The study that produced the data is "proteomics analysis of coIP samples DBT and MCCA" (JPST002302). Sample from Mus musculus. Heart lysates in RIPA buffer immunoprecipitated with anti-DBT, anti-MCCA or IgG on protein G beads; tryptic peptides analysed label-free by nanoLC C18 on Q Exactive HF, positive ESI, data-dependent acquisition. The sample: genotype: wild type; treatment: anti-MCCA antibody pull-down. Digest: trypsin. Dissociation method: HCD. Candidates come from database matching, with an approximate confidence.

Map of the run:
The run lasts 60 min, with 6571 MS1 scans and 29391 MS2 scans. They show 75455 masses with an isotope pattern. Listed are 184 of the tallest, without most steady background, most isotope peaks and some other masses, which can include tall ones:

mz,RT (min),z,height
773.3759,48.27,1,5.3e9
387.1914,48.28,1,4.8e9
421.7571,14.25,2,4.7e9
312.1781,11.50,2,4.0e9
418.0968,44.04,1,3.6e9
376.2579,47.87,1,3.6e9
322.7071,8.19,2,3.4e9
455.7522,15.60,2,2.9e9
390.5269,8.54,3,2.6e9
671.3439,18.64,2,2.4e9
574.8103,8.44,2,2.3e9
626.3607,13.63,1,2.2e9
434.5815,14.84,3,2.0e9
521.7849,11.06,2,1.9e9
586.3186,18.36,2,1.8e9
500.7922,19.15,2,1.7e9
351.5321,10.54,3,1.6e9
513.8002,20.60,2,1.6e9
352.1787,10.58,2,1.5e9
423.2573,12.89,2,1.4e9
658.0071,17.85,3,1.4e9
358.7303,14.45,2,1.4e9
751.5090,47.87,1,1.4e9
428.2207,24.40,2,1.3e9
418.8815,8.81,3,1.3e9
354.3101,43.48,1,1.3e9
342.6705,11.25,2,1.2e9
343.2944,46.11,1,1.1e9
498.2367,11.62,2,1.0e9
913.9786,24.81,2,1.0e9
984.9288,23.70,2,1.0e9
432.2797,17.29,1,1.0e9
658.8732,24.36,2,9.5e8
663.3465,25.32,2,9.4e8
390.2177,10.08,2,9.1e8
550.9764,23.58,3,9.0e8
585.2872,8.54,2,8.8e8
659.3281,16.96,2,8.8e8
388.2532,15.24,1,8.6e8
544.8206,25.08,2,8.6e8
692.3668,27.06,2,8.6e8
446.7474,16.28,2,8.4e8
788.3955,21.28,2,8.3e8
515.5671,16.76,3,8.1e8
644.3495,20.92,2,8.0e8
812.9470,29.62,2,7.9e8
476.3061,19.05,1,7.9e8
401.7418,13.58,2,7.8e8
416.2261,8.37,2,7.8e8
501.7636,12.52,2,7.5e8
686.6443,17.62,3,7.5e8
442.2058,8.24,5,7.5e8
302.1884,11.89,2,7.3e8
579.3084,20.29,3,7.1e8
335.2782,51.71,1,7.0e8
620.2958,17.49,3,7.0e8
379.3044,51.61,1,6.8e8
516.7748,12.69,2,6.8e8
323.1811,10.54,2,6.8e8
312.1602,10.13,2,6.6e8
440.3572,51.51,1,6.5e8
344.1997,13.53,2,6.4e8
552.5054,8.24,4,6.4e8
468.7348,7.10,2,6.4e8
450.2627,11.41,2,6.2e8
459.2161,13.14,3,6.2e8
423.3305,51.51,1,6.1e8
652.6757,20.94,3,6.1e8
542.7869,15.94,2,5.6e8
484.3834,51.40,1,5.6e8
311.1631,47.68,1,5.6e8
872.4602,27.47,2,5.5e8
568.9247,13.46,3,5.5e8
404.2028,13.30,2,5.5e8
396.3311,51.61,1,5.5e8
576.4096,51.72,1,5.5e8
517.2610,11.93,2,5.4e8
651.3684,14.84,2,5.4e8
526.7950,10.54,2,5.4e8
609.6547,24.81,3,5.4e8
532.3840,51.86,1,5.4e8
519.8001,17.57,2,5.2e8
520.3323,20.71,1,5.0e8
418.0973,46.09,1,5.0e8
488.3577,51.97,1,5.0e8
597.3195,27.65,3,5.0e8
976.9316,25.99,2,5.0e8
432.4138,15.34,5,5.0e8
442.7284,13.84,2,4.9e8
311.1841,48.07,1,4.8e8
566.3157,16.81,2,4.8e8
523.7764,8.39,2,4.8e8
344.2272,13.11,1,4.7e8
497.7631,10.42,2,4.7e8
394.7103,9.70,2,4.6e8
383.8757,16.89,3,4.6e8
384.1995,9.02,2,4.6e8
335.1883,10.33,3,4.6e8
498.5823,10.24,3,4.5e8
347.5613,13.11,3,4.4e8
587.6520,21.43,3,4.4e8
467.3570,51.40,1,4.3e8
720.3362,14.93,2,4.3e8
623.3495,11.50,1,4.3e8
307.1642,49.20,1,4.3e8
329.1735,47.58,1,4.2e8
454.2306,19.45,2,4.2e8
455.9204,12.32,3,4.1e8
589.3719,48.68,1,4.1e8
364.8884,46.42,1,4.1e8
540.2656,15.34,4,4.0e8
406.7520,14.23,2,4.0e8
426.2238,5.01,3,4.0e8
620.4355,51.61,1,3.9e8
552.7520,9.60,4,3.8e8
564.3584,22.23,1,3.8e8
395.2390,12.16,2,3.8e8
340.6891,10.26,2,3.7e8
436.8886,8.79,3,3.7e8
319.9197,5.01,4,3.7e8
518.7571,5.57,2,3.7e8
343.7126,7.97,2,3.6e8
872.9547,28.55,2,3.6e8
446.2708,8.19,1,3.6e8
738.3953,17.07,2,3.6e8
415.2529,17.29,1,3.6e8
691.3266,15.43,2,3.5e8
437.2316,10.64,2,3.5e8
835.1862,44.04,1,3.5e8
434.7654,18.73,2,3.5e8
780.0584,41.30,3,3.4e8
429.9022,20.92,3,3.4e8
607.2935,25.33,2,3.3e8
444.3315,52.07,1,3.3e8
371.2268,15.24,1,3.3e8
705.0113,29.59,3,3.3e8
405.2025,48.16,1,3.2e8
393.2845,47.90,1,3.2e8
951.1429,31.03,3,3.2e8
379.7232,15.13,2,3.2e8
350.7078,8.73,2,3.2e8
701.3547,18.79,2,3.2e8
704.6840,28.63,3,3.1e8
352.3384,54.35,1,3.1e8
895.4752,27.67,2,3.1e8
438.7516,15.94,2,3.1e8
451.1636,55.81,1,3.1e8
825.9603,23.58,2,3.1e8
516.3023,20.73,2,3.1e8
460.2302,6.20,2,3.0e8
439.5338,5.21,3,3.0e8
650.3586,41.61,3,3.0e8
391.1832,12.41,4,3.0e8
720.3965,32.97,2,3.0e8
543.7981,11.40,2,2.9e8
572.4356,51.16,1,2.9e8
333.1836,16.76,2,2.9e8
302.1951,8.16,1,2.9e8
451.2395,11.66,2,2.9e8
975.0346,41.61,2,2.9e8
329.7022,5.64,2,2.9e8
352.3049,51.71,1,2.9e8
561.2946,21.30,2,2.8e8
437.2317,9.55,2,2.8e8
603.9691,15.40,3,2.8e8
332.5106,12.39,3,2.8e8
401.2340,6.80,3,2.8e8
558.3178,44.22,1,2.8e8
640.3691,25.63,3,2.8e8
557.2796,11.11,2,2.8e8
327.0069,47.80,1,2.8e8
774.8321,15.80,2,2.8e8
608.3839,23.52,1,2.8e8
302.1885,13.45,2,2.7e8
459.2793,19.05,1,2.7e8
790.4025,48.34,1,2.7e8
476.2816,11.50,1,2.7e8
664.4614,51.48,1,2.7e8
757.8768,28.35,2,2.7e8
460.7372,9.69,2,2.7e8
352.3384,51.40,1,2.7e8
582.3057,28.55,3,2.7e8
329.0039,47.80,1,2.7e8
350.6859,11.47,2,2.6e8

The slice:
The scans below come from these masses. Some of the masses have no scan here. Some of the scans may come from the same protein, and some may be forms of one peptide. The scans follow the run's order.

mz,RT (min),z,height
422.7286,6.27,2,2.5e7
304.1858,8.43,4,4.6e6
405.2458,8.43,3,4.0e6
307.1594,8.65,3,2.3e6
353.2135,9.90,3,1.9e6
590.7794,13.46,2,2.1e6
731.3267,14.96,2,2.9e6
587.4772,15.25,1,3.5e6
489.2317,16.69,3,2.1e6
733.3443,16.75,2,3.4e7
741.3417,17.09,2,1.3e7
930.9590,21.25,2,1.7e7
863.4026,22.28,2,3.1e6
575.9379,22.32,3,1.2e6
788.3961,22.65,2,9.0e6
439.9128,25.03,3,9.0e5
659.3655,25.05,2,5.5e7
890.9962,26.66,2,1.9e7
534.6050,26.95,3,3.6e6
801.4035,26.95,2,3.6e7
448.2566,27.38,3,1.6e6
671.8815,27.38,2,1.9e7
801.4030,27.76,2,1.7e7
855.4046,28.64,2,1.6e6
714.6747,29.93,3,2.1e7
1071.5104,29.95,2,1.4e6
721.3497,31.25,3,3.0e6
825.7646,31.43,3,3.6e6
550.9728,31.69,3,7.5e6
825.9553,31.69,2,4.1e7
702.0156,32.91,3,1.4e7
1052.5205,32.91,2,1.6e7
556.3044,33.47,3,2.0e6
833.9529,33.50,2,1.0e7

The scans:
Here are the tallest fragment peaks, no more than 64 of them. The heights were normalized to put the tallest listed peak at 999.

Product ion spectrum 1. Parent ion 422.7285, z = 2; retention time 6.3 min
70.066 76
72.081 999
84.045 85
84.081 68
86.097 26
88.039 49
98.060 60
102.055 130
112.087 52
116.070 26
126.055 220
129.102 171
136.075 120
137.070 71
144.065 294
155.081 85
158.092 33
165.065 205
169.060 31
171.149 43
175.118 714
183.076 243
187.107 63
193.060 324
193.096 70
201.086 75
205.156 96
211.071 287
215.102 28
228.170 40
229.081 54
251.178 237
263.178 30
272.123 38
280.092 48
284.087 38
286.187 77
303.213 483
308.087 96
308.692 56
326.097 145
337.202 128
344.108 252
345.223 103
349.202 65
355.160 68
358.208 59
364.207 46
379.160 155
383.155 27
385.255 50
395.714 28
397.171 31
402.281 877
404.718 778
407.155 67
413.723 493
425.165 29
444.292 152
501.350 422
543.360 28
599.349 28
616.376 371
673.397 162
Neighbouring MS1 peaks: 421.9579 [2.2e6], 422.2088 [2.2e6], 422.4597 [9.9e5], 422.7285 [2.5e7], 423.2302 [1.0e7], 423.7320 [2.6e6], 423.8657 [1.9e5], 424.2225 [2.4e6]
Ion assignments: 72.08 [immonium V] | 84.05 [immonium E-H2O] | 84.08 [immonium K-NH3] | 88.04 [immonium D] | 102.06 [immonium E] | 112.09 [immonium R-NH3] | 144.07 [a1] | 158.09 [y1-NH3] | 175.12 [y1] | 187.11 [internal-DV-CO] | 201.09 [a2] | 211.07 [b2-H2O] | 215.10 [internal-DV] | 228.17 [internal-VK] | 229.08 [b2] | 251.18 [y4^2+] | 272.12 [internal-GDV] | 286.19 [y2-NH3] | 303.21 [y2] | 308.69 [y5^2+] | 326.10 [b3-H2O] | 337.20 [y6^2+] | 344.11 [b3] | 385.26 [y3-NH3] | 402.28 [y3] | 413.72 [precursor-H2O^2+] | 425.17 [b4-H2O] | 501.35 [y4] | 599.35 [y5-NH3] | 616.38 [y5] | 673.40 [y6]
Peptide call: [+42.0106]-EGDVVKR
Confidence: 0.85

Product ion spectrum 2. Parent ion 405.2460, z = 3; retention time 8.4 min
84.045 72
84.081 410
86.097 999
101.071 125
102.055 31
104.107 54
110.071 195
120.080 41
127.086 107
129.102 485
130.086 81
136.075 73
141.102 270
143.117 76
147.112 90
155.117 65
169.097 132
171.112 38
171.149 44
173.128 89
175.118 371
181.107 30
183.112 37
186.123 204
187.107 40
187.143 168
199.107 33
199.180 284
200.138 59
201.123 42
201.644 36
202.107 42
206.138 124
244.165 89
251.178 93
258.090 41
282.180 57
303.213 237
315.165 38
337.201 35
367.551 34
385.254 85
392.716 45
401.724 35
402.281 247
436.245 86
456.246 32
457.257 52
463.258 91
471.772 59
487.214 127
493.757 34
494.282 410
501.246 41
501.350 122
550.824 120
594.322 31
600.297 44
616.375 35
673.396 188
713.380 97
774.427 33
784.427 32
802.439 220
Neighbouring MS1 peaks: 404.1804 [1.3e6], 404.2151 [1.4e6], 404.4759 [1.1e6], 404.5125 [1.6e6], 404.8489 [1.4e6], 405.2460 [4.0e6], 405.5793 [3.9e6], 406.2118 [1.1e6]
Compared with scan 1, the neutral mass is about 369.27 Da heavier. The peaks in common include that scan's y1, y2, y3, y4, y4^2+, y5, y6 and y6^2+. Shifted by that mass: scan 1's b3 to 713.38 (b6 here).
Ion assignments: 84.05 [immonium E-H2O] | 84.08 [immonium K-NH3] | 86.10 [immonium L/I] | 102.06 [immonium E] | 175.12 [y1] | 199.18 [a2] | 201.64 [y3^2+] | 251.18 [y4^2+] | 303.21 [y2] | 315.17 [internal-K[+57.0215]E] | 337.20 [y6^2+] | 367.55 [y9^3+] | 385.25 [y3-NH3] | 392.72 [y7-H2O^2+] | 401.72 [y7^2+] | 402.28 [y3] | 487.21 [internal-K[+57.0215]EGD] | 494.28 [y8^2+] | 501.35 [y4] | 550.82 [y9^2+] | 616.38 [y5] | 673.40 [y6] | 713.38 [b6] | 784.43 [y7-H2O] | 802.44 [y7]
Peptide call: LIK[+57.0215]EGDVVKR
Confidence: 0.90

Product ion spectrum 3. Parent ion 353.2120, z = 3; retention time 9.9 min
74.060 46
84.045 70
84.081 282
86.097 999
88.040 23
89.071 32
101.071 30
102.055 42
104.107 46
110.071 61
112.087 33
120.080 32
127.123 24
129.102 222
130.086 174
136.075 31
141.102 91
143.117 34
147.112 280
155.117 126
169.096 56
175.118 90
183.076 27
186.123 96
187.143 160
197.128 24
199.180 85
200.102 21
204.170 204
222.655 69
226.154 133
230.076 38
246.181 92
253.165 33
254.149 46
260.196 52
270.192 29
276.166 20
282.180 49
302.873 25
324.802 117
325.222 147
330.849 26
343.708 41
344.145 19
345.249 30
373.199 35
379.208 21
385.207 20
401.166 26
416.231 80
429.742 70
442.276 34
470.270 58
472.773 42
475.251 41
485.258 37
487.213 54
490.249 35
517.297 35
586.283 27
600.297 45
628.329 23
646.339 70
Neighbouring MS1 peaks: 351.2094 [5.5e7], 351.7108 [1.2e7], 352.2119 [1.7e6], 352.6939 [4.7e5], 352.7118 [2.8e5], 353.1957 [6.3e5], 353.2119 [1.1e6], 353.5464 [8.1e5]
Compared with scan 2, the neutral mass is about 156.10 Da lighter. Shifted by that mass: scan 2's y2 to 147.11 (y1 here), y3 to 246.18 (y2 here), y4 to 345.25 (y3 here), y6 to 517.30 (y5 here), y7 to 646.34 (y6 here).
Ion assignments: 74.06 [y1^2+] | 84.05 [immonium E-H2O] | 84.08 [immonium K-NH3] | 86.10 [immonium L/I] | 88.04 [immonium D] | 102.06 [immonium E] | 129.10 [y1-H2O] | 130.09 [y1-NH3] | 147.11 [y1] | 199.18 [a2] | 246.18 [y2] | 345.25 [y3] | 401.17 [internal-EGDV] | 416.23 [y7^2+] | 472.77 [y8^2+] | 487.21 [internal-K[+57.0215]EGD] | 517.30 [y5] | 628.33 [y6-H2O] | 646.34 [y6]
Peptide call: LIK[+57.0215]EGDVVK
Confidence: 0.75

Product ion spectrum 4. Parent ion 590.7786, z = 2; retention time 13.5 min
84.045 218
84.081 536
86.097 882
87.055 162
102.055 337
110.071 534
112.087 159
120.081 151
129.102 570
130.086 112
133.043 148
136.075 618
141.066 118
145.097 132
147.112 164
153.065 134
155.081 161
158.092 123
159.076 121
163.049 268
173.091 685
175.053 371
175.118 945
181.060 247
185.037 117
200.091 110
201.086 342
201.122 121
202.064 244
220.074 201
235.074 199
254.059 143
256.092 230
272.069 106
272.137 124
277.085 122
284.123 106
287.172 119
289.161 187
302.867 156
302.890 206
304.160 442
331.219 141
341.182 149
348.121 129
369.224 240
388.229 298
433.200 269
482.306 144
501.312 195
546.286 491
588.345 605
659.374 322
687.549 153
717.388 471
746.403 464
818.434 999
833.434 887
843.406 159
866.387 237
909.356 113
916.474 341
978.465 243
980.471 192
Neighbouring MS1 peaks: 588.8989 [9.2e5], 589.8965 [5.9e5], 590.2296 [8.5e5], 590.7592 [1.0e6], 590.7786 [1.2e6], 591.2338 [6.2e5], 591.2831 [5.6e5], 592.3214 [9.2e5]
Ion assignments: 84.05 [immonium E-H2O] | 86.10 [immonium L/I] | 102.06 [immonium E] | 112.09 [immonium R-NH3] | 158.09 [y1-NH3] | 173.09 [a2] | 175.12 [y1] | 201.09 [b2] | 284.12 [b3-CH4SO] | 304.16 [y2] | 348.12 [b3] | 433.20 [y3] | 546.29 [y4] | 659.37 [y5] | 746.40 [y6] | 833.43 [y7] | 916.47 [y8-CH4SO] | 980.47 [y8]
Peptide call: AEM[+15.9949]SSILEER
Confidence: 0.99

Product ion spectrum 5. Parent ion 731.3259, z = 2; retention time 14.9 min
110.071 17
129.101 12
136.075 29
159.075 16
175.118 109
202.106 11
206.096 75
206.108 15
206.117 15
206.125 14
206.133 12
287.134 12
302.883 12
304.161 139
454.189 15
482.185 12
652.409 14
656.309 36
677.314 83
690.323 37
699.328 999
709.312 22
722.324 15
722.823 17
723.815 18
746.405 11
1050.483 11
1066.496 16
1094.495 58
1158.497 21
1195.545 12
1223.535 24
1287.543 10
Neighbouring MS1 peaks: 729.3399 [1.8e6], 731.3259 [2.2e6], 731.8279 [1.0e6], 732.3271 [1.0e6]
Ion assignments: 159.08 [b2] | 175.12 [y1] | 287.13 [y2-NH3] | 304.16 [y2] | 454.19 [a5] | 482.19 [b5] | 699.33 [precursor-CH4SO^2+] | 722.32 [precursor-H2O^2+] | 722.82 [precursor-NH3^2+] | 746.41 [y6] | 1094.50 [b11-CH4SO] | 1158.50 [b11] | 1223.54 [b12-CH4SO] | 1287.54 [b12]
Peptide call: TGTAEM[+15.9949]SSILEER plus a sodium ion in place of a proton (+21.982 Da), site not determined
Confidence: 0.40

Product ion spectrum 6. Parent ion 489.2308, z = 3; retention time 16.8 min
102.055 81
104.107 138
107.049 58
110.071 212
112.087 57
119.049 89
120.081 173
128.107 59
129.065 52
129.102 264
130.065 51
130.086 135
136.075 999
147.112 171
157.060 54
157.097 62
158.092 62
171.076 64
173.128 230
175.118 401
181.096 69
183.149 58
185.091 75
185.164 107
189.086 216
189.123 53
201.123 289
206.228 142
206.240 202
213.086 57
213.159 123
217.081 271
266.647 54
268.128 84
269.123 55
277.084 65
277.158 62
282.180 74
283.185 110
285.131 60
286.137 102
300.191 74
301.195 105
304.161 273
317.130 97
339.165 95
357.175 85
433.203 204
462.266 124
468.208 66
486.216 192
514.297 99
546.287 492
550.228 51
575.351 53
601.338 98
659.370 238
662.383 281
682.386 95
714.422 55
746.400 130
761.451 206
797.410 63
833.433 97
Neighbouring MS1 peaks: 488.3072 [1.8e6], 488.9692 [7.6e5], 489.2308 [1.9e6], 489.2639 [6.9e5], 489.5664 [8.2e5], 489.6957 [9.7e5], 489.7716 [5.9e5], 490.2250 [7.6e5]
Against scan 4, this peptide measures about 285.13 Da heavier. The peaks in common include scan 4's y1, y2, y3, y4, y5, y6 and y7. Moved by the same mass: that scan's b2 to 486.22 (b5 here).
Ion assignments: 102.06 [immonium E] | 112.09 [immonium R-NH3] | 157.10 [a2] | 158.09 [y1-NH3] | 175.12 [y1] | 185.09 [b2] | 268.13 [b3-H2O] | 286.14 [b3] | 304.16 [y2] | 339.17 [b4-H2O] | 357.18 [b4] | 433.20 [y3] | 468.21 [b5-H2O] | 486.22 [b5] | 546.29 [y4] | 659.37 [y5] | 746.40 [y6] | 833.43 [y7]
Peptide call: [+26.0157]-TGTAEM[+15.9949]SSILEER
Confidence: 0.85

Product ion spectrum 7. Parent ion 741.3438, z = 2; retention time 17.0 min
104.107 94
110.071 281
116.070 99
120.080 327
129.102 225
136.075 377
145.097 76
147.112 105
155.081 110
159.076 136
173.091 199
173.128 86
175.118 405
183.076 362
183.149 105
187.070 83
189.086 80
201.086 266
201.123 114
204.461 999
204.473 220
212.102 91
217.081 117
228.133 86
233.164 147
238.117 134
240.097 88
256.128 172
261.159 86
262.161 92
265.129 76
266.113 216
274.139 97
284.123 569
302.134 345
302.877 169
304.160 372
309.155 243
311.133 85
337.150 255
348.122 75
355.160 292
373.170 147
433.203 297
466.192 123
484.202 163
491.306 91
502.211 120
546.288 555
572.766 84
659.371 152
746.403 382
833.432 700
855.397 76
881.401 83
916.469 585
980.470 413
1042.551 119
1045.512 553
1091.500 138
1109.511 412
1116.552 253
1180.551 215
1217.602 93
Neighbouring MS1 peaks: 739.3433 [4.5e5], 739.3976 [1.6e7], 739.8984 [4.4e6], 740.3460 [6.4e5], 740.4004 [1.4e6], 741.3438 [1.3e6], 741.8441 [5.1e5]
Compared with scan 6, the neutral mass is about 16.00 Da heavier. Shared peaks include scan 6's y1, y2, y3, y4, y5, y6 and y7. Shifted by that mass: scan 6's b3 to 302.13, b4 to 373.17, b5 to 502.21.
Ion assignments: 116.07 [a1] | 159.08 [internal-GT] | 173.09 [a2] | 173.13 [internal-SI-CO] | 175.12 [y1] | 183.08 [b2-H2O] | 201.09 [b2] | 201.12 [internal-SI] | 274.14 [a3] | 284.12 [b3-H2O] | 302.13 [b3] | 304.16 [y2] | 348.12 [internal-AEM[+15.9949]] | 355.16 [b4-H2O] | 373.17 [b4] | 433.20 [y3] | 484.20 [b5-H2O] | 502.21 [b5] | 546.29 [y4] | 659.37 [y5] | 746.40 [y6] | 833.43 [y7] | 916.47 [y8-CH4SO] | 980.47 [y8] | 1045.51 [y9-CH4SO] | 1091.50 [y9-H2O] | 1109.51 [y9] | 1116.55 [y10-CH4SO] | 1180.55 [y10] | 1217.60 [y11-CH4SO]
Peptide call: [+42.0106]-TGTAEM[+15.9949]SSILEER
Confidence: 0.85

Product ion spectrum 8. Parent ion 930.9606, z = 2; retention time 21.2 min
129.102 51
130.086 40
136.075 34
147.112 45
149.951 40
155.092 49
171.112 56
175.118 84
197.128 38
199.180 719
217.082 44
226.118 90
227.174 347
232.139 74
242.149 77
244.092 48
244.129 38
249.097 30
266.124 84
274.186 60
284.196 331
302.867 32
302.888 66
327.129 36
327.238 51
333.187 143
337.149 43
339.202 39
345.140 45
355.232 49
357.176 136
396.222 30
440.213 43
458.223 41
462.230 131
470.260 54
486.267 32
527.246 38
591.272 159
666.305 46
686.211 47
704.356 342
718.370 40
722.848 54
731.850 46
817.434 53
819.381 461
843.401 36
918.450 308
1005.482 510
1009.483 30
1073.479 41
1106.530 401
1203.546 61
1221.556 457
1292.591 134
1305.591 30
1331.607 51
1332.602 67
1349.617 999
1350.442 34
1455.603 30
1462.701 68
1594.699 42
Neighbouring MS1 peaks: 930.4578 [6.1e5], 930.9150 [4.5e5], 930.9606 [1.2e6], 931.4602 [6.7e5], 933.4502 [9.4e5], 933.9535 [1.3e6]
Ion assignments: 171.11 [internal-LG] | 175.12 [y1] | 199.18 [internal-IL-CO] | 217.08 [internal-DT] | 227.17 [internal-IL] | 232.14 [y2] | 242.15 [internal-LGA] | 244.09 [internal-GAD] | 284.20 [internal-ILG] | 333.19 [y3] | 345.14 [internal-GADT] | 355.23 [internal-ILGA] | 357.18 [internal-LGAD] | 462.23 [y4] | 591.27 [y5] | 666.31 [y13-H2O^2+] | 704.36 [y6] | 722.85 [y14-H2O^2+] | 731.85 [y14^2+] | 819.38 [y7] | 918.45 [y8] | 1005.48 [y9] | 1106.53 [y10] | 1203.55 [y11-H2O] | 1221.56 [y11] | 1292.59 [y12] | 1331.61 [y13-H2O] | 1332.60 [y13-H2O iso1] | 1349.62 [y13] | 1462.70 [y14]
Peptide call: ERILGADTSVDLEETGR
Confidence: 0.90

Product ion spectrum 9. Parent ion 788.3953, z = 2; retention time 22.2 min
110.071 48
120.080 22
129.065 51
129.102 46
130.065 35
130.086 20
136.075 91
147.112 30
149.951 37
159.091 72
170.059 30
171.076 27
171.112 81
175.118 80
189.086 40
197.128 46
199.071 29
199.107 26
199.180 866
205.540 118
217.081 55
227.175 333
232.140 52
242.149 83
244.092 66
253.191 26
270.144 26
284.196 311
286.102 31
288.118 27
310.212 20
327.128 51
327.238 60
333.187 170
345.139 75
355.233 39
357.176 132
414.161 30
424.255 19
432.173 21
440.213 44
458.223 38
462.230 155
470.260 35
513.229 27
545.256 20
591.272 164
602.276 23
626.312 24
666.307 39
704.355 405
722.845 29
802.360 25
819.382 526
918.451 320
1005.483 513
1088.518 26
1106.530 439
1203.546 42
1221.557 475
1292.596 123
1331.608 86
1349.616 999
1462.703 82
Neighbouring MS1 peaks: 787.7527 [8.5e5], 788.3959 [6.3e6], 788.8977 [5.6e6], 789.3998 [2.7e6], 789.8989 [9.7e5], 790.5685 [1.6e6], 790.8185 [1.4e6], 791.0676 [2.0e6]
Compared with scan 8, the neutral mass is about 285.13 Da lighter. The peaks in common include scan 8's y7, y8, y9, y10, y11, y12, y13 and y14.
Ion assignments: 129.07 [internal-GA] | 171.08 [internal-TS-H2O] | 171.11 [internal-LG] | 175.12 [y1] | 189.09 [internal-TS] | 199.07 [internal-DT-H2O] | 199.18 [a2] | 217.08 [internal-DT] | 227.18 [b2] | 232.14 [y2] | 242.15 [internal-LGA] | 244.09 [internal-GAD] | 284.20 [b3] | 288.12 [internal-ADT] | 327.24 [a4] | 333.19 [y3] | 345.14 [internal-GADT] | 355.23 [b4] | 357.18 [internal-LGAD] | 462.23 [y4] | 470.26 [b5] | 545.26 [y10-NH3^2+] | 591.27 [y5] | 602.28 [y11-H2O^2+] | 666.31 [y13-H2O^2+] | 704.36 [y6] | 722.85 [y14-H2O^2+] | 802.36 [y7-NH3] | 819.38 [y7] | 918.45 [y8] | 1005.48 [y9] | 1088.52 [y10-H2O] | 1106.53 [y10] | 1203.55 [y11-H2O] | 1221.56 [y11] | 1292.60 [y12] | 1331.61 [y13-H2O] | 1349.62 [y13] | 1462.70 [y14]
Peptide call: ILGADTSVDLEETGR
Confidence: 0.99

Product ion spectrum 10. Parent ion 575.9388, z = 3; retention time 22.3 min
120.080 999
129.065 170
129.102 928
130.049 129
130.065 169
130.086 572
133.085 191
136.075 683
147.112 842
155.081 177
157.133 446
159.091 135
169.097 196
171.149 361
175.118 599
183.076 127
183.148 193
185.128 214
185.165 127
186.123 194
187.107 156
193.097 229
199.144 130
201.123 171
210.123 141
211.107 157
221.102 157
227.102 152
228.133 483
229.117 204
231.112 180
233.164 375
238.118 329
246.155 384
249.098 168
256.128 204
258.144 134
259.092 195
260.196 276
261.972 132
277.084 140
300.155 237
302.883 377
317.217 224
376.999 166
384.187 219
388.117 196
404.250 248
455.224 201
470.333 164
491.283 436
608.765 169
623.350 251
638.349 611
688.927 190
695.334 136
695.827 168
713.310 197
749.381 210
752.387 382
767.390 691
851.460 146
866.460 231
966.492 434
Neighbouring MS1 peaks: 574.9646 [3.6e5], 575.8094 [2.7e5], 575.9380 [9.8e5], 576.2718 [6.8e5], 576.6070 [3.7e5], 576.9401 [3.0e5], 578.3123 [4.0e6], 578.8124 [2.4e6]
Ion assignments: 120.08 [immonium F] | 129.07 [a1] | 129.10 [y1-H2O] | 130.09 [y1-NH3] | 147.11 [y1] | 228.13 [a2] | 238.12 [b2-H2O] | 256.13 [b2] | 258.14 [internal-SGL] | 260.20 [y2] | 317.22 [y3] | 384.19 [b3] | 404.25 [y4] | 455.22 [b4] | 491.28 [y5] | 638.35 [y6] | 713.31 [b6] | 749.38 [y7-H2O] | 767.39 [y7] | 866.46 [y8]
Peptide call: [+42.0106]-NVQAEEM[+15.9949]VEFSSGLK
Confidence: 0.85

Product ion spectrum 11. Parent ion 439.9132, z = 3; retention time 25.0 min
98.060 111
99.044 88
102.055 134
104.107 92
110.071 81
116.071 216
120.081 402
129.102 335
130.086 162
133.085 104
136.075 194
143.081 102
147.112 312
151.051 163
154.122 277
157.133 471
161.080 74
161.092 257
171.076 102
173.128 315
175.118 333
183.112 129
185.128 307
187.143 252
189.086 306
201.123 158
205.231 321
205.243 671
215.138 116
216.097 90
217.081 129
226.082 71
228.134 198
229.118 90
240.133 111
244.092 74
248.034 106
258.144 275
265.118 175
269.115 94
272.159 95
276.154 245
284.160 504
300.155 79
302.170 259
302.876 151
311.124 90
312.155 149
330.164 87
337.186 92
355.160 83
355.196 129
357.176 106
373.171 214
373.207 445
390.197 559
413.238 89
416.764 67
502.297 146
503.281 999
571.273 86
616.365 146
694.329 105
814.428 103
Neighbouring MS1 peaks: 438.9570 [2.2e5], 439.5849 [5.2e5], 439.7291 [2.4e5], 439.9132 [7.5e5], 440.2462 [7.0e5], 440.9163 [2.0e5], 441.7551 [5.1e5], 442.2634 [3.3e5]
Ion assignments: 129.10 [y1-H2O] | 130.09 [y1-NH3] | 147.11 [y1] | 161.09 [a2] | 171.08 [b2-H2O] | 189.09 [b2] | 258.14 [y2-H2O] | 272.16 [internal-SIA] | 276.15 [y2] | 284.16 [b3-H2O] | 300.16 [internal-AID] | 302.17 [b3] | 312.16 [internal-IDT-H2O] | 330.16 [internal-IDT] | 355.20 [b4-H2O] | 357.18 [internal-INQ[+0.9840]] | 373.17 [y3-NH3] | 373.21 [b4] | 390.20 [y3] | 413.24 [internal-IAID] | 503.28 [y4] | 616.37 [y5] | 814.43 [y7-H2O]
Peptide call: TSIAIDTIINQ[+0.9840]K
Confidence: 0.98

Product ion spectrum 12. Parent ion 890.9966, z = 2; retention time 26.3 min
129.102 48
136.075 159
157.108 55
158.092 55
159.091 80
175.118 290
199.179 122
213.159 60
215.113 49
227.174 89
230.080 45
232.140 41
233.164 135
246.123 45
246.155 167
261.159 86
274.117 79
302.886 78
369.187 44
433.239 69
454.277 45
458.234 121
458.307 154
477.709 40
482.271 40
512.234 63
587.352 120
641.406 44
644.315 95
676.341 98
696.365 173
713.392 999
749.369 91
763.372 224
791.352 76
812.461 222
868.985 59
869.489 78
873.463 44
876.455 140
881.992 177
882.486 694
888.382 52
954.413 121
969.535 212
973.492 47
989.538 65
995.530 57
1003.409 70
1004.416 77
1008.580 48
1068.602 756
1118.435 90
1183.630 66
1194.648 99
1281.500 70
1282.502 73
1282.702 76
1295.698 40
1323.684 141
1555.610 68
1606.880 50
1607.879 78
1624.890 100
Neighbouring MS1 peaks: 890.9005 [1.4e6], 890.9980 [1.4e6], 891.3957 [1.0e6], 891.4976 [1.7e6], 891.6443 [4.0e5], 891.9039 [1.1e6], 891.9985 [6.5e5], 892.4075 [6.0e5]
Ion assignments: 157.11 [y1-H2O] | 158.09 [y1-NH3] | 175.12 [y1] | 199.18 [internal-LL-CO] | 213.16 [internal-IV] | 215.11 [y2-NH3] | 227.17 [internal-LL] | 232.14 [y2] | 369.19 [b4-NH3] | 458.31 [y4] | 482.27 [b5-NH3] | 512.23 [internal-PVGEE] | 587.35 [y5] | 696.37 [b7-NH3] | 713.39 [b7] | 812.46 [b8] | 881.99 [precursor-H2O^2+] | 882.49 [precursor-NH3^2+] | 969.54 [y9] | 1008.58 [b10] | 1068.60 [y10] | 1183.63 [y11] | 1194.65 [b12] | 1282.70 [y12] | 1295.70 [a13] | 1323.68 [b13] | 1606.88 [b16] | 1607.88 [b16 iso1] | 1624.89 [y16]
Peptide call: RTGAIVDVPVGEELLGR
Confidence: 0.99

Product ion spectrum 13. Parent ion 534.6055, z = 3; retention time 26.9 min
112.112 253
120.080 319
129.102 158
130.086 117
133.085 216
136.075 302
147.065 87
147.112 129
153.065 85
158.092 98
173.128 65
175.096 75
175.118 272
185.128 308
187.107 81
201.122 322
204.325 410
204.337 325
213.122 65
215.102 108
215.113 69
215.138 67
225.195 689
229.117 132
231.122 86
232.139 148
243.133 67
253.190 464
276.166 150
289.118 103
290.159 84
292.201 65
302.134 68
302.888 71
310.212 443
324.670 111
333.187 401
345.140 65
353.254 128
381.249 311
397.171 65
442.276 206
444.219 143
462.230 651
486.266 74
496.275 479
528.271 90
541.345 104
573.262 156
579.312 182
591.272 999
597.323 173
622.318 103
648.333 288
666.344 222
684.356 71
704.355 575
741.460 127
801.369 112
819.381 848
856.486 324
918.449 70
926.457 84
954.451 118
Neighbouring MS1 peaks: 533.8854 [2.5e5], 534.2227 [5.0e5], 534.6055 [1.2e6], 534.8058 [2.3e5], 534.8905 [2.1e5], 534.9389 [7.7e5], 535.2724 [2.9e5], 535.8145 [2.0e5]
Relative to scan 9, this peptide measures about 26.02 Da heavier. The peaks in common include scan 9's y1, y2, y3, y4, y5, y6, y7 and y8. Moved by the same mass: that scan's b2 to 253.19, b3 to 310.21, b4 to 381.25, b5 to 496.28.
Ion assignments: 112.11 [a1] | 158.09 [y1-NH3] | 175.12 [y1] | 187.11 [internal-SV] | 201.12 [internal-DL-CO] | 215.10 [internal-VD] | 215.11 [y2-NH3] | 215.14 [internal-LE-CO] | 225.20 [a2] | 229.12 [internal-DL] | 232.14 [y2] | 243.13 [internal-LE] | 253.19 [b2] | 292.20 [b3-H2O] | 302.13 [internal-SVD] | 310.21 [b3] | 333.19 [y3] | 345.14 [internal-GADT] | 353.25 [a4] | 381.25 [b4] | 444.22 [y4-H2O] | 462.23 [y4] | 496.28 [b5] | 573.26 [y5-H2O] | 579.31 [b6-H2O] | 591.27 [y5] | 597.32 [b6] | 666.34 [b7-H2O] | 684.36 [b7] | 704.36 [y6] | 801.37 [y7-H2O] | 819.38 [y7] | 918.45 [y8]
Peptide call: [+26.0157]-ILGADTSVDLEETGR
Confidence: 0.90

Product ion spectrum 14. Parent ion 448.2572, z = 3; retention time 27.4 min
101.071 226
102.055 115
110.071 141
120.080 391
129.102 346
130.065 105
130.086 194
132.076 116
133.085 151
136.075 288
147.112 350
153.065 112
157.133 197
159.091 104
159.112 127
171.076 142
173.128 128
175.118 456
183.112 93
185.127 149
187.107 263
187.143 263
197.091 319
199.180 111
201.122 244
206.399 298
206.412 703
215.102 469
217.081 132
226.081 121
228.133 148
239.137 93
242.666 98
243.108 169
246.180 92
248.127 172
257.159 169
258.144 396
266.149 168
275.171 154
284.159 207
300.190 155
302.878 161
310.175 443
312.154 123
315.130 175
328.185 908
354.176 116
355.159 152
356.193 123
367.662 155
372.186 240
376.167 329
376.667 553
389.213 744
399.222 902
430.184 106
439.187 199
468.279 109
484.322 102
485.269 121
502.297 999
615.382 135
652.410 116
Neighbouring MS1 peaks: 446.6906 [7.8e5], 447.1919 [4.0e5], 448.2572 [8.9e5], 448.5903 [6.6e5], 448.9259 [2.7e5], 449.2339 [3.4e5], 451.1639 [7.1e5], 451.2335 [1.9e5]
Ion assignments: 101.07 [immonium Q] | 129.10 [y1-H2O] | 130.09 [y1-NH3] | 147.11 [y1] | 157.13 [internal-IA-CO] | 173.13 [internal-SI-CO] | 183.11 [internal-SI-H2O] | 185.13 [internal-IA] | 187.11 [a2] | 197.09 [b2-H2O] | 201.12 [internal-SI] | 215.10 [b2] | 217.08 [internal-DT] | 228.13 [internal-IN] | 243.11 [internal-NQ] | 257.16 [y2-H2O] | 258.14 [y2-NH3] | 275.17 [y2] | 300.19 [a3] | 310.18 [b3-H2O] | 328.19 [b3] | 356.19 [internal-INQ] | 372.19 [y3-NH3] | 389.21 [y3] | 399.22 [b4] | 485.27 [y4-NH3] | 502.30 [y4] | 615.38 [y5]
Peptide call: [+26.0157]-TSIAIDTIINQK
Confidence: 0.90

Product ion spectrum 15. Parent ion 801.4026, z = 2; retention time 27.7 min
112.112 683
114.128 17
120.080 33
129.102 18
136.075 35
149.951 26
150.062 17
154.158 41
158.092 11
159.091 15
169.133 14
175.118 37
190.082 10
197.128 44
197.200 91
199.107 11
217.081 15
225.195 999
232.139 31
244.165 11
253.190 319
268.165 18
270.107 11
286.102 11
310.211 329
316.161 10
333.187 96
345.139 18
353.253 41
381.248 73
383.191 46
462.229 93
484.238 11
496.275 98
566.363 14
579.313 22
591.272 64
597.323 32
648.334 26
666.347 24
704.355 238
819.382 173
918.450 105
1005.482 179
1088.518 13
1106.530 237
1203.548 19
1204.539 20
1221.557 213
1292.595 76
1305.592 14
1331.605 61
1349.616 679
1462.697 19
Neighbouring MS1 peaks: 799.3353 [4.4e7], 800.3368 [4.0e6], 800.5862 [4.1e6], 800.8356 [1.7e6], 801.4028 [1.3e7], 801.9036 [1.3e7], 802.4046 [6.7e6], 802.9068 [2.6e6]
The same neutral mass as scan 13, in a different charge state. The peaks in common include that scan's y1, y2, y3, y4, y5, y6, y7 and y8.
Ion assignments: 112.11 [a1] | 158.09 [y1-NH3] | 175.12 [y1] | 217.08 [internal-DT] | 225.20 [a2] | 232.14 [y2] | 253.19 [b2] | 310.21 [b3] | 316.16 [y3-NH3] | 333.19 [y3] | 345.14 [internal-GADT] | 353.25 [a4] | 381.25 [b4] | 462.23 [y4] | 496.28 [b5] | 579.31 [b6-H2O] | 591.27 [y5] | 597.32 [b6] | 666.35 [b7-H2O] | 704.36 [y6] | 819.38 [y7] | 918.45 [y8] | 1005.48 [y9] | 1088.52 [y10-H2O] | 1106.53 [y10] | 1203.55 [y11-H2O] | 1204.54 [y11-NH3] | 1221.56 [y11] | 1292.60 [y12] | 1331.61 [y13-H2O] | 1349.62 [y13] | 1462.70 [y14]
Peptide call: [+26.0157]-ILGADTSVDLEETGR
Confidence: 0.80

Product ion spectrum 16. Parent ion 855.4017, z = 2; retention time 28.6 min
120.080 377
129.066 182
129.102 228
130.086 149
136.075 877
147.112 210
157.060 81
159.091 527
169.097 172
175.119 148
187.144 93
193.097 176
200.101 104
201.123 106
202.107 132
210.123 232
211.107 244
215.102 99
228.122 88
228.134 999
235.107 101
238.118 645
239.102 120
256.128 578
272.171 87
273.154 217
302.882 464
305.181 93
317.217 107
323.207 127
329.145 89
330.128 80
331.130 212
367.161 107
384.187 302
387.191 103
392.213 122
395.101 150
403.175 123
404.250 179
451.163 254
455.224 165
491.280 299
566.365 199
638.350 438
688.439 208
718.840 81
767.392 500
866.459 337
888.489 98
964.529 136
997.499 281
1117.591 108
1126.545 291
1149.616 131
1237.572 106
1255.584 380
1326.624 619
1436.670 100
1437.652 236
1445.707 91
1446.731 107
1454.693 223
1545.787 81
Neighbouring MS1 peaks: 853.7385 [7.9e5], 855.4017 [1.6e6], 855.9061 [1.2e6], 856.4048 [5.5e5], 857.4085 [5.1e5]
Compared with scan 10, this peptide measures about 16.01 Da lighter. Shared peaks include scan 10's b4, y1, y3, y4, y5, y6, y7 and y8.
Ion assignments: 120.08 [immonium F] | 129.07 [a1] | 129.10 [y1-H2O] | 130.09 [y1-NH3] | 147.11 [y1] | 157.06 [b1] | 200.10 [internal-QA] | 228.13 [a2] | 235.11 [internal-FS] | 238.12 [b2-H2O] | 239.10 [b2-NH3] | 256.13 [b2] | 317.22 [y3] | 329.15 [internal-QAE] | 330.13 [internal-AEE] | 367.16 [b3-NH3] | 384.19 [b3] | 404.25 [y4] | 455.22 [b4] | 491.28 [y5] | 638.35 [y6] | 718.84 [y13-H2O^2+] | 767.39 [y7] | 866.46 [y8] | 997.50 [y9] | 1126.55 [y10] | 1237.57 [y11-H2O] | 1255.58 [y11] | 1326.62 [y12] | 1436.67 [y13-H2O] | 1437.65 [y13-NH3]
Peptide call: [+42.0106]-NVQAEEMVEFSSGLK
Confidence: 0.70

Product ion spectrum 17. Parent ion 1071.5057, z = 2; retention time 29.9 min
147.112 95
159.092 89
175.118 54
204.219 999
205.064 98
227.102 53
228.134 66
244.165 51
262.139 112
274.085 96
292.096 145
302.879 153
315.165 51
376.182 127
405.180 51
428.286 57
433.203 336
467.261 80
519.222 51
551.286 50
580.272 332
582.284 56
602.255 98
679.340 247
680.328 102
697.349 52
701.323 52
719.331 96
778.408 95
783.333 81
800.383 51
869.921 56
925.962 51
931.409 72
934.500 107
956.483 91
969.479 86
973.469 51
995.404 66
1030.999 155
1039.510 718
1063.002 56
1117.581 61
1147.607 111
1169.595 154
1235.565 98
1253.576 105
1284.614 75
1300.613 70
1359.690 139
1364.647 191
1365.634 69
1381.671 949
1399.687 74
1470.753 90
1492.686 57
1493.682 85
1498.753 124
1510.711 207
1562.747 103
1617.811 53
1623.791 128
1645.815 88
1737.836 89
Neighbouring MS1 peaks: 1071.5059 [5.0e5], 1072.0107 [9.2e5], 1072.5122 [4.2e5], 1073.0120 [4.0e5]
Ion assignments: 147.11 [y1] | 205.06 [b2] | 227.10 [internal-EP] | 228.13 [internal-LN] | 262.14 [y2] | 274.09 [b3-H2O] | 292.10 [b3] | 315.17 [internal-SLN] | 376.18 [y3] | 405.18 [b4] | 433.20 [y4] | 519.22 [b5] | 580.27 [y5] | 679.34 [y6] | 697.35 [b7-CH4SO] | 778.41 [y7] | 925.96 [y17^2+] | 931.41 [b9-CH4SO] | 934.50 [y9] | 969.48 [y18^2+] | 995.40 [b9] | 1039.51 [precursor-CH4SO^2+] | 1063.00 [precursor-NH3^2+] | 1147.61 [y11] | 1284.61 [y12] | 1300.61 [b13-CH4SO] | 1364.65 [y13-NH3] | 1381.67 [y13] | 1399.69 [b14-CH4SO] | 1493.68 [y14-NH3] | 1498.75 [b15-CH4SO] | 1510.71 [y14] | 1562.75 [b15] | 1623.79 [y15] | 1645.82 [b16-CH4SO] | 1737.84 [y16]
Peptide call: GM[+15.9949]SLNLEPDNVGVVVFGNDK with a sodium ion in place of a proton (+21.982 Da) (unlocalised)
Confidence: 0.90

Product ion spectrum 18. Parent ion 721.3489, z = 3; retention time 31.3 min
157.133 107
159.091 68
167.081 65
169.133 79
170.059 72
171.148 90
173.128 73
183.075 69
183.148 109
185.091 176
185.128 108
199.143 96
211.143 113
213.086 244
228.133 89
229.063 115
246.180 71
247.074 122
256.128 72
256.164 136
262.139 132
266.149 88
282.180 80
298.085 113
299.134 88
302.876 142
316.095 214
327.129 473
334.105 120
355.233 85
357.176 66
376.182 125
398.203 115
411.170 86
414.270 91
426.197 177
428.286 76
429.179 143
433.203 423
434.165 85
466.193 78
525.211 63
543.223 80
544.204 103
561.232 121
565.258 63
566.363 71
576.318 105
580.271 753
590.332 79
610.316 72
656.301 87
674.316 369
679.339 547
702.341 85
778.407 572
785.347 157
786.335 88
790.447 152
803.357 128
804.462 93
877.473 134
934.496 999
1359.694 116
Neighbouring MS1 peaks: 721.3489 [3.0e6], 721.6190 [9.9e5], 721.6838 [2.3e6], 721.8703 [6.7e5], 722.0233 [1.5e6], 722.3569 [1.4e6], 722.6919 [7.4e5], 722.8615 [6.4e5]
Compared with scan 17, the neutral mass is about 20.03 Da heavier. The peaks in common include that scan's y2, y3, y4, y5, y6, y7 and y9.
Ion assignments: 171.15 [internal-VV-CO] | 183.08 [b2-CH4SO] | 185.09 [internal-PD-CO] | 199.14 [internal-VV] | 213.09 [internal-PD] | 228.13 [internal-LN] | 229.06 [b2-H2O] | 247.07 [b2] | 256.16 [internal-VGV] | 262.14 [y2] | 316.10 [b3-H2O] | 327.13 [internal-PDN] | 334.11 [b3] | 355.23 [internal-VGVV] | 357.18 [internal-NLE] | 376.18 [y3] | 426.20 [internal-PDNV] | 429.18 [b4-H2O] | 433.20 [y4] | 434.17 [internal-FGND] | 543.22 [b5-H2O] | 544.20 [b5-NH3] | 561.23 [b5] | 580.27 [y5] | 610.32 [y17^3+] | 656.30 [b6-H2O] | 674.32 [b6] | 679.34 [y6] | 778.41 [y7] | 785.35 [b7-H2O] | 786.34 [b7-NH3] | 803.36 [b7] | 877.47 [y8] | 934.50 [y9] | 1359.69 [y13]
Peptide call: [+42.0106]-GM[+15.9949]SLNLEPDNVGVVVFGNDK
Confidence: 0.85

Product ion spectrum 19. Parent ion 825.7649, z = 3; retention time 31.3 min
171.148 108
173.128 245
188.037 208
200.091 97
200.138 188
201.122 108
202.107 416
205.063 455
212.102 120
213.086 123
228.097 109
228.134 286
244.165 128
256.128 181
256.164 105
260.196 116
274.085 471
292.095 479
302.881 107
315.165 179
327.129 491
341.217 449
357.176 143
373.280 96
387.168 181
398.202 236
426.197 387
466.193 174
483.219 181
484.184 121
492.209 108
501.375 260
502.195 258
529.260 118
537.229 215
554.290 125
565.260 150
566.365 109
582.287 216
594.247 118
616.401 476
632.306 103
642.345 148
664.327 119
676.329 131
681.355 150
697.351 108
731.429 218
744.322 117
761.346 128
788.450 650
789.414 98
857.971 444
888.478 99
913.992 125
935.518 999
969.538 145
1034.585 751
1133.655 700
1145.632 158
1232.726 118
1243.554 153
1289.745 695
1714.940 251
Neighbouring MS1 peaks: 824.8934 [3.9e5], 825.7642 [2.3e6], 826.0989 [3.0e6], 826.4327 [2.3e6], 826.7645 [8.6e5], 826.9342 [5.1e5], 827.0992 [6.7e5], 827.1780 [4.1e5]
Relative to scan 17, this peptide measures about 333.28 Da heavier. The peaks in common include scan 17's b2 and b3. Moved by the same mass: that scan's y13 to 1714.94 (y16 here).
Ion assignments: 173.13 [internal-SL-CO] | 200.14 [internal-LN-CO] | 201.12 [internal-SL] | 205.06 [b2] | 213.09 [internal-PD] | 228.10 [b3-CH4SO] | 228.13 [internal-LN] | 256.16 [internal-VGV] | 260.20 [y2] | 274.09 [b3-H2O] | 292.10 [b3] | 315.17 [internal-SLN] | 327.13 [internal-PDN] | 341.22 [internal-LNL] | 357.18 [internal-NLE] | 373.28 [y3] | 387.17 [b4-H2O] | 426.20 [internal-PDNV] | 483.22 [internal-PDNVG] | 501.38 [y4] | 502.20 [b5-NH3] | 582.29 [internal-PDNVGV] | 616.40 [y5] | 632.31 [b6] | 697.35 [b7-CH4SO] | 731.43 [y6] | 744.32 [b7-NH3] | 761.35 [b7] | 788.45 [y7] | 857.97 [y16^2+] | 935.52 [y8] | 1034.59 [y9] | 1133.66 [y10] | 1232.73 [y11] | 1243.55 [b12] | 1289.75 [y12] | 1714.94 [y16]
Peptide call: GM[+15.9949]SLNLEPDNVGVVVFGN[+0.9840]DKLIK
Confidence: 0.99

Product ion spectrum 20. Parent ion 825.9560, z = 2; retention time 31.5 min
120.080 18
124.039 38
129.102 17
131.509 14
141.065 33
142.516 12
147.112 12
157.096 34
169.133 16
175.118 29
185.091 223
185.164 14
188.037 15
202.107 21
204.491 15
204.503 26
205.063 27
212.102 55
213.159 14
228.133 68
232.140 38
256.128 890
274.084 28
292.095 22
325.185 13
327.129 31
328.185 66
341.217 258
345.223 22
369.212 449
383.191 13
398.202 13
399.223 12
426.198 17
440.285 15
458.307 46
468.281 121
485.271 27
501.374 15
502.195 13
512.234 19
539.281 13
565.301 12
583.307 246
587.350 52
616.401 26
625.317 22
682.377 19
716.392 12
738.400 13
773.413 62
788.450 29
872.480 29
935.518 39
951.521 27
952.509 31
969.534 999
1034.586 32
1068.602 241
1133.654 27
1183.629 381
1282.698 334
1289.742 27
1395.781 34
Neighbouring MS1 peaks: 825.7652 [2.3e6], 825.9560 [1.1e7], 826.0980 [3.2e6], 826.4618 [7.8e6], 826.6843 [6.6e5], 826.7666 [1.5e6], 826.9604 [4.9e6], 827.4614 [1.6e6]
Relative to scan 12, the neutral mass is about 130.08 Da lighter. Recurring here: scan 12's y1, y2, y4, y5, y9, y10, y11 and y12. Moved by the same mass: that scan's b7 to 583.31 (b6 here), b8 to 682.38 (b7 here).
Ion assignments: 157.10 [a2] | 175.12 [y1] | 185.09 [b2] | 185.16 [internal-IV-CO] | 213.16 [internal-IV] | 228.13 [a3] | 232.14 [y2] | 256.13 [b3] | 328.19 [internal-IVD] | 341.22 [a4] | 345.22 [y3] | 369.21 [b4] | 383.19 [internal-PVGE] | 399.22 [internal-AIVD] | 440.29 [a5] | 458.31 [y4] | 468.28 [b5] | 485.27 [y9^2+] | 512.23 [internal-PVGEE] | 565.30 [b6-H2O] | 583.31 [b6] | 587.35 [y5] | 625.32 [internal-PVGEEL] | 682.38 [b7] | 716.39 [y6] | 773.41 [y7] | 872.48 [y8] | 935.52 [b10] | 951.52 [y9-H2O] | 952.51 [y9-NH3] | 969.53 [y9] | 1068.60 [y10] | 1183.63 [y11] | 1282.70 [y12] | 1395.78 [y13]
Peptide call: [+26.0157]-TGAIVDVPVGEELLGR
Confidence: 0.90

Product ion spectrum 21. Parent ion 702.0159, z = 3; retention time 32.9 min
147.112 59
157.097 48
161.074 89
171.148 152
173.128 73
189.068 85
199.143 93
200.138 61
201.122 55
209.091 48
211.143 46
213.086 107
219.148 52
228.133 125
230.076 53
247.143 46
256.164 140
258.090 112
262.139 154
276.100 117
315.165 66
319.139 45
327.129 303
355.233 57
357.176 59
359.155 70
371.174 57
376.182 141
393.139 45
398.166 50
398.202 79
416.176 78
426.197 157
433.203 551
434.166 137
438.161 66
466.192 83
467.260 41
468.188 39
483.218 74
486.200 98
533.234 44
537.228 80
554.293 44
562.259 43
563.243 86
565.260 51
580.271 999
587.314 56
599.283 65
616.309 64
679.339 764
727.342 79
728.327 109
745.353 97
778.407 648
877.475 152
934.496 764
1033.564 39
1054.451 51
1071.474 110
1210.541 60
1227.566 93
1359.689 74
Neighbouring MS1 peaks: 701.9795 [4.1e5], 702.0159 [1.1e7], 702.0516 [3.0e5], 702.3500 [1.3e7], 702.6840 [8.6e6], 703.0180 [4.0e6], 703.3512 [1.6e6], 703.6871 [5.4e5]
Against scan 17, the neutral mass is about 37.97 Da lighter. The peaks in common include scan 17's y1, y2, y3, y4, y5, y6, y7 and y9.
Ion assignments: 147.11 [y1] | 157.10 [internal-VG] | 161.07 [a2] | 171.15 [internal-VV-CO] | 173.13 [internal-SL-CO] | 189.07 [b2] | 199.14 [internal-VV] | 200.14 [internal-LN-CO] | 201.12 [internal-SL] | 213.09 [internal-PD] | 219.15 [internal-VF-CO] | 228.13 [internal-LN] | 230.08 [internal-DN] | 247.14 [internal-VF] | 256.16 [internal-VGV] | 258.09 [b3-H2O] | 262.14 [y2] | 276.10 [b3] | 315.17 [internal-SLN] | 319.14 [internal-FGN] | 327.13 [internal-PDN] | 355.23 [internal-VGVV] | 357.18 [internal-NLE] | 359.16 [y3-NH3] | 371.17 [b4-H2O] | 376.18 [y3] | 416.18 [y4-NH3] | 426.20 [internal-PDNV] | 433.20 [y4] | 434.17 [internal-FGND] | 483.22 [internal-PDNVG] | 486.20 [b5-NH3] | 562.26 [y5-H2O] | 563.24 [y5-NH3] | 580.27 [y5] | 599.28 [b6-NH3] | 616.31 [b6] | 679.34 [y6] | 727.34 [b7-H2O] | 728.33 [b7-NH3] | 745.35 [b7] | 778.41 [y7] | 877.48 [y8] | 934.50 [y9] | 1033.56 [y10] | 1054.45 [b10-NH3] | 1071.47 [b10] | 1210.54 [b12-NH3] | 1227.57 [b12] | 1359.69 [y13]
Peptide call: GMSLNLEPDNVGVVVFGNDK
Confidence: 0.99

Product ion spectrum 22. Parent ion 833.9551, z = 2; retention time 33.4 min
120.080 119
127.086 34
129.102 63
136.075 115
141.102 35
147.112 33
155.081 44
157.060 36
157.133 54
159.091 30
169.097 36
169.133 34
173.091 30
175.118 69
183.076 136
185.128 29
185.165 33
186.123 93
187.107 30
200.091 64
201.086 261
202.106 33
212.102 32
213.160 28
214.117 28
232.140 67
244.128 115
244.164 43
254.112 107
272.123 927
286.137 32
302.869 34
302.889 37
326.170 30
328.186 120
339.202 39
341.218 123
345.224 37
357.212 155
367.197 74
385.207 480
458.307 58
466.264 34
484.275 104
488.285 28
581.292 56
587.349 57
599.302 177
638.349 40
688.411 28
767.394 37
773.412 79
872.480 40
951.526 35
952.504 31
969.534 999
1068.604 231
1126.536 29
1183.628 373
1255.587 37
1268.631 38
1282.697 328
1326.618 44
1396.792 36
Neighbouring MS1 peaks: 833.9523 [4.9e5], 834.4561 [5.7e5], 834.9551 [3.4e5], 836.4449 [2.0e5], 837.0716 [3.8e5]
Against scan 20, this peptide measures about 16.00 Da heavier. Recurring here: that scan's y4, y5, y7, y8, y9, y10, y11 and y12. Shifted by that mass: scan 20's b2 to 201.09, b3 to 272.12, b4 to 385.21, b5 to 484.28, b6 to 599.30.
Ion assignments: 157.13 [internal-AI-CO] | 173.09 [a2] | 175.12 [y1] | 183.08 [b2-H2O] | 185.13 [internal-AI] | 185.17 [internal-IV-CO] | 201.09 [b2] | 213.16 [internal-IV] | 232.14 [y2] | 244.13 [a3] | 254.11 [b3-H2O] | 272.12 [b3] | 286.14 [internal-VGE] | 328.19 [internal-IVD] | 341.22 [internal-GAIV] | 345.22 [y3] | 357.21 [a4] | 367.20 [b4-H2O] | 385.21 [b4] | 458.31 [y4] | 466.26 [b5-H2O] | 484.28 [b5] | 581.29 [b6-H2O] | 587.35 [y5] | 599.30 [b6] | 773.41 [y7] | 872.48 [y8] | 952.50 [y9-NH3] | 969.53 [y9] | 1068.60 [y10] | 1183.63 [y11] | 1282.70 [y12]
Peptide call: [+42.0106]-TGAIVDVPVGEELLGR
Confidence: 0.85

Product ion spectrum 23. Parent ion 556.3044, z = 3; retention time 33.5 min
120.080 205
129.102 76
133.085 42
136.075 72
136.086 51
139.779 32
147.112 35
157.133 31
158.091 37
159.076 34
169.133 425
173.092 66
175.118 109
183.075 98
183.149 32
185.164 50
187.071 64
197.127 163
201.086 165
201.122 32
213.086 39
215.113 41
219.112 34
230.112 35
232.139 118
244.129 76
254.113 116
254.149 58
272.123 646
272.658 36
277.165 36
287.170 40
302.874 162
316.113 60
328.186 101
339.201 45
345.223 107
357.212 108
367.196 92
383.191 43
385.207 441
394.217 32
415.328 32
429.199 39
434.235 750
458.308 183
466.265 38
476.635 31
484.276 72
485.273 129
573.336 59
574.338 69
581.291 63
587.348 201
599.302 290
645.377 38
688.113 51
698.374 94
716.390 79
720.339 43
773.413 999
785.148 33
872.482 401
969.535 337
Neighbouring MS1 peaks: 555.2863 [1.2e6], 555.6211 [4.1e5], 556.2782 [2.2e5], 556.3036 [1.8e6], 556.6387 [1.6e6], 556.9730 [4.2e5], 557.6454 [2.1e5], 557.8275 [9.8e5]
Same neutral mass as scan 22, in a different charge state and at about the same time. Shared peaks include scan 22's y1, y2, y3, y4, y5, y7, y8 and y9.
Ion assignments: 158.09 [y1-NH3] | 159.08 [internal-GE-CO] | 169.13 [internal-VP-CO] | 173.09 [a2] | 175.12 [y1] | 183.08 [b2-H2O] | 187.07 [internal-GE] | 197.13 [internal-VP] | 201.09 [b2] | 215.11 [y2-NH3] | 232.14 [y2] | 244.13 [a3] | 254.11 [b3-H2O] | 254.15 [internal-PVG] | 272.12 [b3] | 316.11 [internal-GEE] | 328.19 [internal-IVD] | 345.22 [y3] | 357.21 [a4] | 367.20 [b4-H2O] | 383.19 [internal-PVGE] | 385.21 [b4] | 429.20 [internal-GEEL] | 458.31 [y4] | 466.27 [b5-H2O] | 484.28 [b5] | 485.27 [y9^2+] | 581.29 [b6-H2O] | 587.35 [y5] | 599.30 [b6] | 698.37 [b7] | 716.39 [y6] | 773.41 [y7] | 872.48 [y8] | 969.54 [y9]
Peptide call: [+42.0106]-TGAIVDVPVGEELLGR
Confidence: 0.85

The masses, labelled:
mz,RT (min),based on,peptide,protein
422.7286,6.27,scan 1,[+42.0106]-EGDVVKR,Atp5f1a
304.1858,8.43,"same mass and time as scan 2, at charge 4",LIK[+57.0215]EGDVVKR,Atp5f1a
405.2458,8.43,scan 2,LIK[+57.0215]EGDVVKR,Atp5f1a
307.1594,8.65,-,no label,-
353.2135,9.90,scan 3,LIK[+57.0215]EGDVVK (uncertain),"Atp5f1a, if the peptide is right"
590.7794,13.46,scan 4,AEM[+15.9949]SSILEER,Atp5f1a
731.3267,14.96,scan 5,TGTAEM[+15.9949]SSILEER with a sodium ion in place of a proton (+21.982 Da); the site is not settled (only a guess),"Atp5f1a, if the peptide is right"
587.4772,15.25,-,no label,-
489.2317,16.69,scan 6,[+26.0157]-TGTAEM[+15.9949]SSILEER,Atp5f1a
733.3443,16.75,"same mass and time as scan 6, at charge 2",[+26.0157]-TGTAEM[+15.9949]SSILEER,Atp5f1a
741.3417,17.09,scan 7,[+42.0106]-TGTAEM[+15.9949]SSILEER,Atp5f1a
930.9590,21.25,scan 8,ERILGADTSVDLEETGR,Atp5f1a
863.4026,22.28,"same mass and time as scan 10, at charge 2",[+42.0106]-NVQAEEM[+15.9949]VEFSSGLK,Atp5f1a
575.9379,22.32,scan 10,[+42.0106]-NVQAEEM[+15.9949]VEFSSGLK,Atp5f1a
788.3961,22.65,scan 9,ILGADTSVDLEETGR,Atp5f1a
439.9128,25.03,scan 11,TSIAIDTIINQ[+0.9840]K,Atp5f1a
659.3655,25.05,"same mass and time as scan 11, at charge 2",TSIAIDTIINQ[+0.9840]K,Atp5f1a
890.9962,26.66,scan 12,RTGAIVDVPVGEELLGR,Atp5f1a
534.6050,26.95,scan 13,[+26.0157]-ILGADTSVDLEETGR,Atp5f1a
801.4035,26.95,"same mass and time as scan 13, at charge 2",[+26.0157]-ILGADTSVDLEETGR,Atp5f1a
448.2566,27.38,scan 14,[+26.0157]-TSIAIDTIINQK,Atp5f1a
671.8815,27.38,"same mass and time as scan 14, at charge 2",[+26.0157]-TSIAIDTIINQK,Atp5f1a
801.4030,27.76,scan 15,[+26.0157]-ILGADTSVDLEETGR (uncertain),"Atp5f1a, if the peptide is right"
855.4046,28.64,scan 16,[+42.0106]-NVQAEEMVEFSSGLK (uncertain),"Atp5f1a, if the peptide is right"
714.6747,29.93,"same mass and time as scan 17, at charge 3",GM[+15.9949]SLNLEPDNVGVVVFGNDK + a sodium ion in place of a proton (+21.982 Da) (site open),Atp5f1a
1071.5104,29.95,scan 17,GM[+15.9949]SLNLEPDNVGVVVFGNDK with a sodium ion in place of a proton (+21.982 Da) (unlocalised),Atp5f1a
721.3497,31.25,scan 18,[+42.0106]-GM[+15.9949]SLNLEPDNVGVVVFGNDK,Atp5f1a
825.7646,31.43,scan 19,GM[+15.9949]SLNLEPDNVGVVVFGN[+0.9840]DKLIK,Atp5f1a
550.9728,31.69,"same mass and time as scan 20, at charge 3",[+26.0157]-TGAIVDVPVGEELLGR,Atp5f1a
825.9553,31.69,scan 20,[+26.0157]-TGAIVDVPVGEELLGR,Atp5f1a
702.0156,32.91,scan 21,GMSLNLEPDNVGVVVFGNDK,Atp5f1a
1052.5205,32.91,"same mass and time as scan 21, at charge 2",GMSLNLEPDNVGVVVFGNDK,Atp5f1a
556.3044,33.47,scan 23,[+42.0106]-TGAIVDVPVGEELLGR,Atp5f1a
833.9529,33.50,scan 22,[+42.0106]-TGAIVDVPVGEELLGR,Atp5f1a

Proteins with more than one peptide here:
- Scans 1, 2, 4, 6, 7, 8, 9, 10, 11, 12, 13, 14, 17, 18, 19, 20, 21, 22 and 23: 12 peptides of ATP synthase F(1) complex subunit alpha, mitochondrial (Atp5f1a, Q03265). These scans cover residues 46-73, 89-149 and 219-230 of its 553 residues. Scans 3, 5, 15 and 16 may belong here too.